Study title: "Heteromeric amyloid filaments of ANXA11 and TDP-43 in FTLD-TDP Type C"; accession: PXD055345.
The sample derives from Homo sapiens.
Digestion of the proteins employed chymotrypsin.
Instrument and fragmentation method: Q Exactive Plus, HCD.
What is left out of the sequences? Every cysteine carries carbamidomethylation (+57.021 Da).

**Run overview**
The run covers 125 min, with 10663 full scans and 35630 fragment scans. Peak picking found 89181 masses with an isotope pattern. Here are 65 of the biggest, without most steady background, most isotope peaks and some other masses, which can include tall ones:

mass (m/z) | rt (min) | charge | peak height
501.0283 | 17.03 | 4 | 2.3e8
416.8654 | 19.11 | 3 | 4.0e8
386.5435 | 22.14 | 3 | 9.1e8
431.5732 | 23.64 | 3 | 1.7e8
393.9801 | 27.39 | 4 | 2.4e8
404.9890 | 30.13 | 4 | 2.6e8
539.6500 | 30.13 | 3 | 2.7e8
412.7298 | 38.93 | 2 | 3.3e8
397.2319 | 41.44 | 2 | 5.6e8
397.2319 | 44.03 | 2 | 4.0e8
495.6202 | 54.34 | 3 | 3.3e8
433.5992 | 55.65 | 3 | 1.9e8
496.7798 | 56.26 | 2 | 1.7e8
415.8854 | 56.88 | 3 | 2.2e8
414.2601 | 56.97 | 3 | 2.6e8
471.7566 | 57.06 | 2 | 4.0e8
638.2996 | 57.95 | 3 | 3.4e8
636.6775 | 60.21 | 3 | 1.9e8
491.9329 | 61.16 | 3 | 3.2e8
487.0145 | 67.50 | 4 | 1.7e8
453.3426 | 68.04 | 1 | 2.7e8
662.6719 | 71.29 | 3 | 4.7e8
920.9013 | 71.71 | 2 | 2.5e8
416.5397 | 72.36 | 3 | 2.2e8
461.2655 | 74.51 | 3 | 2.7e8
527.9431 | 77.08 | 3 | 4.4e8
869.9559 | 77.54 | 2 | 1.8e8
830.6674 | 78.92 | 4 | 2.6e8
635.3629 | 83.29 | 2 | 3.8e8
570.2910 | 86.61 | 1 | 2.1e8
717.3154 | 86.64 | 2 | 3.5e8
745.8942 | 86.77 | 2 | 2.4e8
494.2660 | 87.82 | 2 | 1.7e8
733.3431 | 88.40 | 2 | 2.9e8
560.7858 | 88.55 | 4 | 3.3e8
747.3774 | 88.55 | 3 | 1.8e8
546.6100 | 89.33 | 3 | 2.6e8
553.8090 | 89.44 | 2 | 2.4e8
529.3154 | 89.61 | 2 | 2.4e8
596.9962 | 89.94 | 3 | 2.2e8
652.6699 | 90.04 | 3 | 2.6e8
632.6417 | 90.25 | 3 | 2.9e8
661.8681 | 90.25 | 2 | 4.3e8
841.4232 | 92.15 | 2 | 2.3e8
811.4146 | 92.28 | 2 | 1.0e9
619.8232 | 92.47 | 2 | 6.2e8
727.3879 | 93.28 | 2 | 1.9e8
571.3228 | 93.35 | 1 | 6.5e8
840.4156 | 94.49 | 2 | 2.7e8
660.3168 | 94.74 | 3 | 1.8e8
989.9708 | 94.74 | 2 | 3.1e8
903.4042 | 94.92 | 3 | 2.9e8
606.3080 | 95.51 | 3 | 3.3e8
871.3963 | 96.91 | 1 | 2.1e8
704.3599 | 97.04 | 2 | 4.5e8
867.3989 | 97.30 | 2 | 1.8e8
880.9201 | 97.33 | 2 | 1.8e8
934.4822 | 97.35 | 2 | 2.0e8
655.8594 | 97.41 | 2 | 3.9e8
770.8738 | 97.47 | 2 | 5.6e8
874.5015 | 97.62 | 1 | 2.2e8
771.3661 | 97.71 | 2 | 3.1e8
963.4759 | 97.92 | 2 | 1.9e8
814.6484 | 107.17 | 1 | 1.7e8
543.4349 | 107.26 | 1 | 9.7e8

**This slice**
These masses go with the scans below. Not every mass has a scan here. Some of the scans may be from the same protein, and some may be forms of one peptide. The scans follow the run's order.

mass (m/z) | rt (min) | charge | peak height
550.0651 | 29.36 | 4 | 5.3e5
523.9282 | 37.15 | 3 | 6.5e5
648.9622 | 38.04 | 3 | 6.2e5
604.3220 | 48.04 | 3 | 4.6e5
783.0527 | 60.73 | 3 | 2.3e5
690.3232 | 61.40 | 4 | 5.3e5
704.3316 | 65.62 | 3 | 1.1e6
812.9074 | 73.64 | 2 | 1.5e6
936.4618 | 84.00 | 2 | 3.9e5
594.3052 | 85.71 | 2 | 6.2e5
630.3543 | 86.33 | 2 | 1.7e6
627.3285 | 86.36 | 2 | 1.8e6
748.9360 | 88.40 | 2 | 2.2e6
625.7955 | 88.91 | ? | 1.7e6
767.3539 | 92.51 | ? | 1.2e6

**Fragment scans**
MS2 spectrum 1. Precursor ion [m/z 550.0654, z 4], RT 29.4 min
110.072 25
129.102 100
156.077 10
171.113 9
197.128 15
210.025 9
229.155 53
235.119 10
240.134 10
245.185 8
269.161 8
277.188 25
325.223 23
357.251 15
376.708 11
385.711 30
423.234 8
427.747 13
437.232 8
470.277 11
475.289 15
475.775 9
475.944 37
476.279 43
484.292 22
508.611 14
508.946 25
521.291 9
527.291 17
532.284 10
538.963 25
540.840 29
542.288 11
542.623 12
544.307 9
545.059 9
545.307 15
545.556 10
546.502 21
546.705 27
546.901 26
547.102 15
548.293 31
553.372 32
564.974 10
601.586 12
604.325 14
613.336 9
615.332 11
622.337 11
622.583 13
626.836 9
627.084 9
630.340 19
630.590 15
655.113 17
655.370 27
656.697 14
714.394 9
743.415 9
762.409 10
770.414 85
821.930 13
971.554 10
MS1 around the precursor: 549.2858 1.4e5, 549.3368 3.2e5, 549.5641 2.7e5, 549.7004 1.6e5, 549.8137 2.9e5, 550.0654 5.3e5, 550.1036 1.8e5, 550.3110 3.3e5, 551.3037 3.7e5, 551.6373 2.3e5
Peak identities: 229.155 y2, 357.251 y3, 553.372 y5, 277.188 y5++, 475.944 y13+++, 171.113 b2, 527.291 b5, 770.414 b7, 385.711 b7++, 821.930 b15++, 548.293 b15+++, 762.409 y14-NH3++, 376.708 b7-H2O++, 604.325 b11-NH3++, 545.059 precursor-H2O++++, 545.307 precursor-NH3++++, 325.223 internal PVK, 110.072 imm(H), 476.279 y13+++ 13C, 545.556 precursor-NH3++++ 13C
First choice: GLREAKDPTQKPSPHPVKPL selected as M+2 (prob. 90%)
Protein: Rab11 family-interacting protein 5 (RAB11FIP5, Q9BXF6)

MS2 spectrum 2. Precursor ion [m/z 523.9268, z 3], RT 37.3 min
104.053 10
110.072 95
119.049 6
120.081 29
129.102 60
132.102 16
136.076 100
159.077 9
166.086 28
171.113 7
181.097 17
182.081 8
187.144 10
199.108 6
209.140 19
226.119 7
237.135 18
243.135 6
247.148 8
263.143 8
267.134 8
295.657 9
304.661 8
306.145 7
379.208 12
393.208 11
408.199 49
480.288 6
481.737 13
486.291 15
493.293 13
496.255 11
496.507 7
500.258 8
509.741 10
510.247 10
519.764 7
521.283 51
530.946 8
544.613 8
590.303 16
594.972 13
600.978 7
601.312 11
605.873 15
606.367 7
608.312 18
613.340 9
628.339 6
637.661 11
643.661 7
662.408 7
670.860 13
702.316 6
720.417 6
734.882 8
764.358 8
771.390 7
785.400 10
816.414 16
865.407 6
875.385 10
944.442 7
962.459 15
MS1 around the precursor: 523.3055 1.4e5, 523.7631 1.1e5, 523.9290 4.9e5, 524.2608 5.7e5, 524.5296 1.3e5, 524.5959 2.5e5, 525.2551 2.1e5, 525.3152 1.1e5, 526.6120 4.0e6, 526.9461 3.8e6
Peak identities: 132.102 y1, 764.358 y6, 865.407 y7, 962.459 y8, 481.737 y8++, 237.135 b2, 408.199 b4, 521.283 b5, 608.312 b6, 304.661 b6++, 243.135 y2-H2O, 944.442 y8-H2O, 590.303 b6-H2O, 295.657 b6-H2O++, 209.140 a2, 110.072 imm(H)
First choice: HVGNISPTCTNKEL (prob. 99%)
Protein: RNA-binding protein 4 (RBM4, Q9BWF3)

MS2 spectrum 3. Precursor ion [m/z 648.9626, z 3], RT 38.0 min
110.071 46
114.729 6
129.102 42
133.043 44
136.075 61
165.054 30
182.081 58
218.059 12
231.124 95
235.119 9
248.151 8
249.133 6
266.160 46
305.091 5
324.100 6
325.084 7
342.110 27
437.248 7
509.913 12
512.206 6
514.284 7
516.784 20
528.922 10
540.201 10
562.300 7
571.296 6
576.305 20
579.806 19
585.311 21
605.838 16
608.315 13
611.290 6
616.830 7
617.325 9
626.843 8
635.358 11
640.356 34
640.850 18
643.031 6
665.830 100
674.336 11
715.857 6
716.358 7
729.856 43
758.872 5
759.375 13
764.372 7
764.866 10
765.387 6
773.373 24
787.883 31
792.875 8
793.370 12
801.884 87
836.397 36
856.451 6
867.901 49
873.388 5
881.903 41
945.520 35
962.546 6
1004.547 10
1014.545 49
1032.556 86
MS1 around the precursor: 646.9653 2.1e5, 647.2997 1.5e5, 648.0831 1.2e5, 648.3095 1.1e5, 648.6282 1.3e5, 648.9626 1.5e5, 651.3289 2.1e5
Peak identities: 182.081 y1, 342.110 y2, 437.248 b8++, 514.284 b10++, 579.806 b11++, 608.315 b12++, 665.830 b13++, 729.856 b14++, 773.373 b15++, 801.884 b16++, 881.903 b17++, 324.100 y2-H2O, 571.296 b11-NH3++, 764.372 b15-H2O++, 764.866 b15-NH3++, 792.875 b16-H2O++, 793.370 b16-NH3++, 873.388 b17-NH3++, 305.091 internal SGC, 133.043 imm(C(cam)), 136.075 imm(Y)
First choice: STSRLRTAPGMGDQSGCY selected as M+1 (prob. 99%)
Protein: RNA-binding protein 4 (RBM4, Q9BWF3) (or a close relative)

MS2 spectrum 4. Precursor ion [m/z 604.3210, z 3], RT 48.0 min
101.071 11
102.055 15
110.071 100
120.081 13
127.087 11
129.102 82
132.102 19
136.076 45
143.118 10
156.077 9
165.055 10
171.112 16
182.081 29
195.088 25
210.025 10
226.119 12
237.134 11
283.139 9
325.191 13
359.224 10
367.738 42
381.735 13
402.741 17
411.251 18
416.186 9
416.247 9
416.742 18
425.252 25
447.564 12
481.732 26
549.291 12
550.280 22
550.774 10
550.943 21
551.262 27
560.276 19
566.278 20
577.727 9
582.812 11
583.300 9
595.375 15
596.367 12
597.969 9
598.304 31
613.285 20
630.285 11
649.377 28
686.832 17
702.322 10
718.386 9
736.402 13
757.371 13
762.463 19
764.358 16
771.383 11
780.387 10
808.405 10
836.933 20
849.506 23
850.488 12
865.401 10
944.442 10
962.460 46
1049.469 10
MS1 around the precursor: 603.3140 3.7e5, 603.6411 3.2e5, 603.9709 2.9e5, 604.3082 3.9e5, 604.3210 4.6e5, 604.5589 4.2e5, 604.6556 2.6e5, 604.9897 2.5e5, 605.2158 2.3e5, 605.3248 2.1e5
Relative to scan 2, the neutral mass is about 241.18 Da heavier. The peaks in common include that scan's y1, y6, y7, y8 and y8++. Moved by the same mass, divided by the ion's charge: scan 2's b4 to 649.377 (b6 here), b5 to 762.463 (b7 here), b6 to 849.506 (b8 here), b6++ to 425.252 (b8++ here).
Peak identities: 132.102 y1, 764.358 y6, 865.401 y7, 962.460 y8, 481.732 y8++, 649.377 b6, 325.191 b6++, 762.463 b7, 381.735 b7++, 849.506 b8, 425.252 b8++, 944.442 y8-H2O, 416.247 b8-H2O++, 416.742 b8-NH3++, 702.322 internal PTCTNK, 102.055 imm(E), 110.071 imm(H)
First choice: KLHVGNISPTCTNKEL (prob. 90%)
Protein: RNA-binding protein 4 (RBM4, Q9BWF3)

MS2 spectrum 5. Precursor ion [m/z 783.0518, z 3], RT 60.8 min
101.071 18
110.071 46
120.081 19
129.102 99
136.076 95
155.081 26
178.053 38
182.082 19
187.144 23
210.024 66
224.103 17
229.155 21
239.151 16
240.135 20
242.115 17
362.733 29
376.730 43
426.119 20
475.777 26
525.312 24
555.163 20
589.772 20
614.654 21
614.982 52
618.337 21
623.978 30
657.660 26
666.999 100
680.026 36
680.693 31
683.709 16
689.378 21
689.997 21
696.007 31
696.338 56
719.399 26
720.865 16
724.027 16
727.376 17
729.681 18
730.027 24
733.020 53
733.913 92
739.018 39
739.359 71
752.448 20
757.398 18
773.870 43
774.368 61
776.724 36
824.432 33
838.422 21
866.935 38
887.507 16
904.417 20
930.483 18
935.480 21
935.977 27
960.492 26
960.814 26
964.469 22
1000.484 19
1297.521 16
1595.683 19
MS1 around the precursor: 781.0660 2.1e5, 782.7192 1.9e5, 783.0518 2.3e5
Peak identities: 1297.521 y12, 752.448 b7, 376.730 b7++, 475.777 b9++, 525.312 b10++, 618.337 b12++, 838.422 b16++, 866.935 b17++, 935.480 b18++, 776.724 precursor-H2O+++, 110.071 imm(H), 136.076 imm(Y), 935.977 b18++ 13C
First choice: RRATAPVPTVGEGYGYGHESEL selected as M+1 (prob. 90%)
Protein: RNA-binding protein 4 (RBM4, Q9BWF3)

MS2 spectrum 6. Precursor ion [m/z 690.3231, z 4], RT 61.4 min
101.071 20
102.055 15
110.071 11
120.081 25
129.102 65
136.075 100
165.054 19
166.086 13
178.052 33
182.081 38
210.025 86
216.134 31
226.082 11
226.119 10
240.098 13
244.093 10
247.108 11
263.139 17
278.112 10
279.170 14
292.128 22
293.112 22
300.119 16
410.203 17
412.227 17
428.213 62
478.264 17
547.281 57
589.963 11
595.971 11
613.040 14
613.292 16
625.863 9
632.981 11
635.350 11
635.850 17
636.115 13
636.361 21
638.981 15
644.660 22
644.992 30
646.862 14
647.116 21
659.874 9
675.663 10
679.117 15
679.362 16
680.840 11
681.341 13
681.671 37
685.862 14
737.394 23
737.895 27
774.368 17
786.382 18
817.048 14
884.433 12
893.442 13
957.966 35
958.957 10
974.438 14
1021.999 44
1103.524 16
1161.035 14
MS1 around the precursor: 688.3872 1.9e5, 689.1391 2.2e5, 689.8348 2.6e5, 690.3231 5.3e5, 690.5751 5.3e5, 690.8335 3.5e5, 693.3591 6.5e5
Peak identities: 182.081 y1, 216.134 b2, 786.382 b14++, 893.442 b16++, 595.971 b16+++, 957.966 b17++, 638.981 b17+++, 1021.999 b18++, 681.671 b18+++, 1103.524 b19++, 817.048 b21+++, 292.128 y2-H2O, 293.112 y2-NH3, 884.433 b16-H2O++, 101.071 imm(Q), 102.055 imm(E), 136.075 imm(Y)
First choice: SKECPIDRSGRVADLTEQYNEQY (prob. 90%)
Protein: RNA-binding protein 4 (RBM4, Q9BWF3)

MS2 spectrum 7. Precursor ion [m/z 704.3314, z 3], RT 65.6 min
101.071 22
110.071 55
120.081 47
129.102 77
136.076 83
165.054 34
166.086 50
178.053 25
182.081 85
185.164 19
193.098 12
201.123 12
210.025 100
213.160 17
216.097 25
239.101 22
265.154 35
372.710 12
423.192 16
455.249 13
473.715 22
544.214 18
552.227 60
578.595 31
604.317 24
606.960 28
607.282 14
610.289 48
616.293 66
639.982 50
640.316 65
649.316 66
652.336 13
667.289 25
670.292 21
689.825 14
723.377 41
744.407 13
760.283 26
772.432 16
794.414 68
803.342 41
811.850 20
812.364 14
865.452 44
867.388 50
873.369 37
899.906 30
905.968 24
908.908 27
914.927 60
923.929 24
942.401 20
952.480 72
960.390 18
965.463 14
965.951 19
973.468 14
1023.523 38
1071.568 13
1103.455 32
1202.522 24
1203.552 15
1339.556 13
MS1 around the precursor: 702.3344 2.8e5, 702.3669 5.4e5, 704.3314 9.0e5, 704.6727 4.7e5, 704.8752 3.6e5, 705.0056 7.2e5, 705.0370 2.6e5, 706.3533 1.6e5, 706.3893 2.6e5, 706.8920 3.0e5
Peak identities: 182.081 y1, 652.336 y5, 723.377 y6, 794.414 y7, 865.452 y8, 952.480 y9, 1023.523 y10, 544.214 b5, 760.283 b7, 873.369 b8, 960.390 b9, 908.908 b18++, 965.463 b19++, 942.401 b9-H2O, 899.906 b18-H2O++, 193.098 a2, 101.071 imm(Q), 110.071 imm(H), 136.076 imm(Y)
First choice: GYGHESELSQASAAARNSLY (prob. 99%)
Protein: RNA-binding protein 4 (RBM4, Q9BWF3)

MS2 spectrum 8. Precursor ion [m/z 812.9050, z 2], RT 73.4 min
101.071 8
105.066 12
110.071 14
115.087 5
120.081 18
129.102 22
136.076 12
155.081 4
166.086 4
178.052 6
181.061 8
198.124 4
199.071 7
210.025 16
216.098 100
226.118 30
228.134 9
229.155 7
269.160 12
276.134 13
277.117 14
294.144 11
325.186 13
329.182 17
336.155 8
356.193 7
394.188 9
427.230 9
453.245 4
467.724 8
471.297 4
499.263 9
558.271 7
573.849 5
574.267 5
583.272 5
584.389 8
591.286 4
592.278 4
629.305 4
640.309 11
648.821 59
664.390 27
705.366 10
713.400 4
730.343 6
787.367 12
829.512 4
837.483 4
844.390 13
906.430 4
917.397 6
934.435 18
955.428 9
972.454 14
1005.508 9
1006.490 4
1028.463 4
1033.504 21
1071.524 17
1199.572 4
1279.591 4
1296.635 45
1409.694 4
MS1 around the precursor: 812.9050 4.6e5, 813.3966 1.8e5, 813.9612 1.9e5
Peak identities: 269.160 y2, 356.193 y3, 427.230 y4, 558.271 y5, 629.305 y6, 844.390 y8, 972.454 y9, 1071.524 y10, 1199.572 y11, 1296.635 y12, 648.821 y12++, 705.366 y13++, 216.098 b2, 329.182 b3, 955.428 y9-NH3, 591.286 y11-H2O++, 1279.591 y12-NH3, 640.309 y12-NH3++, 199.071 b2-NH3, 198.124 internal PQ-CO, 226.118 internal PQ, 228.134 internal QV, 325.186 internal PQV, 453.245 internal PQVQ, 101.071 imm(Q), 110.071 imm(H)
First choice: SQLPQVQNTAMASHL (prob. 99%)
Protein: RNA-binding protein 4 (RBM4, Q9BWF3)

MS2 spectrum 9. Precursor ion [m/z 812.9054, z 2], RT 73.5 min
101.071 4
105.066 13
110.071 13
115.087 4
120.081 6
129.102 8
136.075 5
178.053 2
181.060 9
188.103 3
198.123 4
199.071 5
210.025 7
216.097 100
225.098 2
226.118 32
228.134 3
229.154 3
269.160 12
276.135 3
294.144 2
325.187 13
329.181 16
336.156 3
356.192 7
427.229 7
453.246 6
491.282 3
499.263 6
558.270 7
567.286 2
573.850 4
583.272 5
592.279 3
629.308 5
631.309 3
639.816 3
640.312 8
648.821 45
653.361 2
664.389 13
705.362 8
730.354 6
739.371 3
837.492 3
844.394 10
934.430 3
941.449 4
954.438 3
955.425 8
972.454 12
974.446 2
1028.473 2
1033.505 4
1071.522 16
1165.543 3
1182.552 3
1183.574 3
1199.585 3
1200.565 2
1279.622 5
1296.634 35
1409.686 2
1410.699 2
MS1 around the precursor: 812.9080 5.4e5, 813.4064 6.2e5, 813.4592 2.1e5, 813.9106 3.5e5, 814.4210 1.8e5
The same precursor as scan 8 and at about the same time. Shared peaks include scan 8's y6, y8, y9, y10, y11, y12, y12++ and y13++.
Peak identities: 269.160 y2, 356.192 y3, 427.229 y4, 558.270 y5, 629.308 y6, 730.354 y7, 844.394 y8, 972.454 y9, 1071.522 y10, 1199.585 y11, 1296.634 y12, 648.821 y12++, 705.362 y13++, 216.097 b2, 329.181 b3, 653.361 b6, 954.438 y9-H2O, 955.425 y9-NH3, 1182.552 y11-NH3, 639.816 y12-H2O++, 640.312 y12-NH3++, 199.071 b2-NH3, 188.103 a2, 198.123 internal PQ-CO, 225.098 internal SH, 226.118 internal PQ, 228.134 internal QV, 325.187 internal PQV, 453.246 internal PQVQ, 567.286 internal PQVQN, 101.071 imm(Q), 110.071 imm(H)
First choice: SQLPQVQNTAMASHL (prob. 99%)
Protein: RNA-binding protein 4 (RBM4, Q9BWF3)

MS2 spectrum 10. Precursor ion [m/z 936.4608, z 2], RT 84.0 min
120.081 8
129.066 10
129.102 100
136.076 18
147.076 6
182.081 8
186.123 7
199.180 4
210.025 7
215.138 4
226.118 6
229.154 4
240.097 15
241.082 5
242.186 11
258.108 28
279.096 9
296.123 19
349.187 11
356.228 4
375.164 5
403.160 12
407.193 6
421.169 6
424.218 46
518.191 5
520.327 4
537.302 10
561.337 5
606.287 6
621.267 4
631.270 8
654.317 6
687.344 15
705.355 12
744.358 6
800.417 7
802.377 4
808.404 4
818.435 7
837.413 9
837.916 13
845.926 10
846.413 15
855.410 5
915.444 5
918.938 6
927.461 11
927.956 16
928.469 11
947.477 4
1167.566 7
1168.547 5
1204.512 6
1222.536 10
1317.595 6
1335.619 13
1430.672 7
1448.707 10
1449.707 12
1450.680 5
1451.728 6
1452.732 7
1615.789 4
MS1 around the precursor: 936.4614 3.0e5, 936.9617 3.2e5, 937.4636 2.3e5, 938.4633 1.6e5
Peak identities: 182.081 y1, 296.123 y2, 424.218 y3, 537.302 y4, 1167.566 y9, 258.108 b2, 421.169 b3, 606.287 b5, 705.355 b6, 818.435 b7, 947.477 b8, 1222.536 b10, 1335.619 b11, 1448.707 b12, 845.926 b14++, 279.096 y2-NH3, 407.193 y3-NH3, 240.097 b2-H2O, 241.082 b2-NH3, 403.160 b3-H2O, 687.344 b6-H2O, 1317.595 b11-H2O, 837.413 b14-NH3++, 927.461 precursor-H2O++, 927.956 precursor-NH3++, 186.123 internal GK, 242.186 internal IK, 349.187 internal YGK, 356.228 internal IKN, 518.191 internal LECD, 136.076 imm(Y), 837.916 b14-NH3++ 13C, 1449.707 b12 13C
First choice: EQYGKVLECDIIKNY (prob. 99%)
Protein: RNA-binding protein 4 (RBM4, Q9BWF3) (or a close relative)

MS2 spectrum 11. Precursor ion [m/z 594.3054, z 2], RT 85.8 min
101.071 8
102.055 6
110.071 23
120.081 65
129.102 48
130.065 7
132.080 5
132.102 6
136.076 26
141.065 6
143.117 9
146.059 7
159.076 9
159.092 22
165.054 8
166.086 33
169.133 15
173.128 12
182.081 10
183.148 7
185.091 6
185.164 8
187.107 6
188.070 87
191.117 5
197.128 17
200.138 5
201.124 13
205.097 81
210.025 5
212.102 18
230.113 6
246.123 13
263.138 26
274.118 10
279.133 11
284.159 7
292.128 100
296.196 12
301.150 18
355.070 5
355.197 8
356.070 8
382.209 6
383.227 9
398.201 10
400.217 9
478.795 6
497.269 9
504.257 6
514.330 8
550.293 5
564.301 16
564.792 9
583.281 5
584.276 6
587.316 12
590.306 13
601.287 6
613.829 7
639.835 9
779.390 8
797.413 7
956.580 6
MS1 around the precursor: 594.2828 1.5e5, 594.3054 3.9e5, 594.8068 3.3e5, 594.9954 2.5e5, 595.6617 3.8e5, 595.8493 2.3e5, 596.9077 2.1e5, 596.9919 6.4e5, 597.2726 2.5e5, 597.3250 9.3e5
Peak identities: 205.097 y1, 292.128 y2, 587.316 y5, 159.076 b2, 230.113 b3, 301.150 b4, 400.217 b5, 601.287 b7, 797.413 b9, 274.118 y2-H2O, 141.065 b2-H2O, 212.102 b3-H2O, 382.209 b5-H2O, 583.281 b7-H2O, 284.159 internal SPV, 296.196 internal PVV, 383.227 internal SPVV, 398.201 internal VNSP, 159.092 imm(W)
First choice: GTAAVNSPVVSW (prob. 99%)
Protein: Catenin alpha-2 (CTNNA2, P26232)

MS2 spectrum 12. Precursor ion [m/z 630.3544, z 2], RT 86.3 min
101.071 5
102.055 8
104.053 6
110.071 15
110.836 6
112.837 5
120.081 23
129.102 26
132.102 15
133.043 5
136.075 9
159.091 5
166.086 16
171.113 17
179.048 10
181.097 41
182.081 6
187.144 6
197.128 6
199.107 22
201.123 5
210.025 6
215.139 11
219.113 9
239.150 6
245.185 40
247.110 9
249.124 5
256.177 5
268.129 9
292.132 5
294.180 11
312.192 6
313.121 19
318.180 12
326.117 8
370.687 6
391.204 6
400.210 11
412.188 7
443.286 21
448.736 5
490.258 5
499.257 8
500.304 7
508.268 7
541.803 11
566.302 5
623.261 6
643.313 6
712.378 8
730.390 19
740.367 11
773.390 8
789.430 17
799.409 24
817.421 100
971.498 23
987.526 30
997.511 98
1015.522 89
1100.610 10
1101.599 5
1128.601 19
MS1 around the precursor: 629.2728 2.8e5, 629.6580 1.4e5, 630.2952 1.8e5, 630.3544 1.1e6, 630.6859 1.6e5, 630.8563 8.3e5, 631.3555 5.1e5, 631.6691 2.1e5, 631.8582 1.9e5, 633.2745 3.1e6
Peak identities: 132.102 y1, 245.185 y2, 443.286 y4, 256.177 b2, 500.304 b4, 730.390 b6, 817.421 b7, 1015.522 b9, 508.268 b9++, 1128.601 b10, 239.150 b2-NH3, 712.378 b6-H2O, 799.409 b7-H2O, 400.210 b7-H2O++, 448.736 b8-H2O++, 997.511 b9-H2O, 499.257 b9-H2O++, 789.430 a7, 987.526 a9, 1100.610 a10, 171.113 internal PT-CO, 181.097 internal PT-H2O, 187.144 internal TL-CO, 197.128 internal TL-H2O, 199.107 internal PT, 215.139 internal TL, 294.180 internal PTL-H2O, 312.192 internal PTL, 102.055 imm(E), 104.053 imm(M)
First choice: VRIMETSPTLL (prob. 99%)
Protein: Rab11 family-interacting protein 5 (RAB11FIP5, Q9BXF6)

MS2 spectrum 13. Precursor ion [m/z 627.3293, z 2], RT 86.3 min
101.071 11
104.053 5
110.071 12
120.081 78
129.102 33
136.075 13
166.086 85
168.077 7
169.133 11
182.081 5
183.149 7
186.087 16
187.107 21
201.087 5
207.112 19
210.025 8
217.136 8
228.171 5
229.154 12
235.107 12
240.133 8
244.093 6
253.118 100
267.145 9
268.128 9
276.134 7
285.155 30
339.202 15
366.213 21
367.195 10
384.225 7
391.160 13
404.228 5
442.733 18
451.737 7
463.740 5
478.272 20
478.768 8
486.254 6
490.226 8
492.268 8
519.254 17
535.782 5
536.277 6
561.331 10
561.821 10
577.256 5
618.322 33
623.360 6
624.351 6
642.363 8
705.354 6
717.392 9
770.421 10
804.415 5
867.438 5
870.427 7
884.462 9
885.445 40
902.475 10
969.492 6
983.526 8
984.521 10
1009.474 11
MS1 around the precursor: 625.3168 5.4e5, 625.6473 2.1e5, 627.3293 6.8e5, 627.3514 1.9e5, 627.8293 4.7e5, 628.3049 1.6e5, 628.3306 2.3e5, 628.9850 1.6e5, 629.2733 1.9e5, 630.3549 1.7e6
Peak identities: 166.086 y1, 253.118 y2, 870.427 y7, 969.492 y8, 186.087 b2, 285.155 b3, 384.225 b4, 902.475 b8, 451.737 b8++, 235.107 y2-H2O, 577.256 y5-H2O, 168.077 b2-H2O, 267.145 b3-H2O, 268.128 b3-NH3, 366.213 b4-H2O, 367.195 b4-NH3, 642.363 b6-NH3, 770.421 b7-NH3, 884.462 b8-H2O, 885.445 b8-NH3, 442.733 b8-H2O++, 983.526 b9-H2O, 984.521 b9-NH3, 492.268 b9-H2O++, 535.782 b10-H2O++, 536.277 b10-NH3++, 101.071 a1, 618.322 precursor-H2O++, 187.107 internal VS, 228.171 internal VK, 244.093 internal QD, 276.134 internal FQ, 391.160 internal FQD, 404.228 internal KFQ, 490.226 internal FQDV, 519.254 internal KFQD, 120.081 imm(F)
First choice: QGVVKFQDVSF (prob. 99%)
Protein: Antigen peptide transporter 2 (TAP2, Q03519)

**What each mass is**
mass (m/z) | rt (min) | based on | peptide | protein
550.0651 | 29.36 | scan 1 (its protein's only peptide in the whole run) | GLREAKDPTQKPSPHPVKPL selected as M+2 | RAB11FIP5 (rests on one peptide)
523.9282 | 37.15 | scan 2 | HVGNISPTCTNKEL | RBM4
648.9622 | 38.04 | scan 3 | STSRLRTAPGMGDQSGCY selected as M+1 | RBM4 (or a close relative)
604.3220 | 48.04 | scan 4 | KLHVGNISPTCTNKEL | RBM4
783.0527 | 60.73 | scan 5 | RRATAPVPTVGEGYGYGHESEL selected as M+1 | RBM4
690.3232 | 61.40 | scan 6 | SKECPIDRSGRVADLTEQYNEQY | RBM4
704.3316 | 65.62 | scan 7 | GYGHESELSQASAAARNSLY | RBM4
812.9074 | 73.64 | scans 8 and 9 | SQLPQVQNTAMASHL | RBM4
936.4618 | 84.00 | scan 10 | EQYGKVLECDIIKNY | RBM4 (or a close relative)
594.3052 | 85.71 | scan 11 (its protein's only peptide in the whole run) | GTAAVNSPVVSW | CTNNA2 (rests on one peptide)
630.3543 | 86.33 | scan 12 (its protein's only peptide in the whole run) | VRIMETSPTLL | RAB11FIP5 (rests on one peptide)
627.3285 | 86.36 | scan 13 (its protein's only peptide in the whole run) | QGVVKFQDVSF | TAP2 (rests on one peptide)
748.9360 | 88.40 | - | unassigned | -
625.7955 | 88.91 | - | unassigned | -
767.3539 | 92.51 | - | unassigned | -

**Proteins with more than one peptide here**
- Scans 1 and 12: 2 peptides of Rab11 family-interacting protein 5 (RAB11FIP5, Q9BXF6). These scans cover residues 511-530 and 635-645 of its 653 residues.
- Scans 2, 3, 4, 5, 6, 7, 8, 9 and 10: 8 peptides of RNA-binding protein 4 (RBM4, Q9BWF3). These scans cover residues 23-37, 79-94, 146-163, 172-194, 250-264 and 312-345 of its 364 residues. 2 of the peptides could also come from a close relative.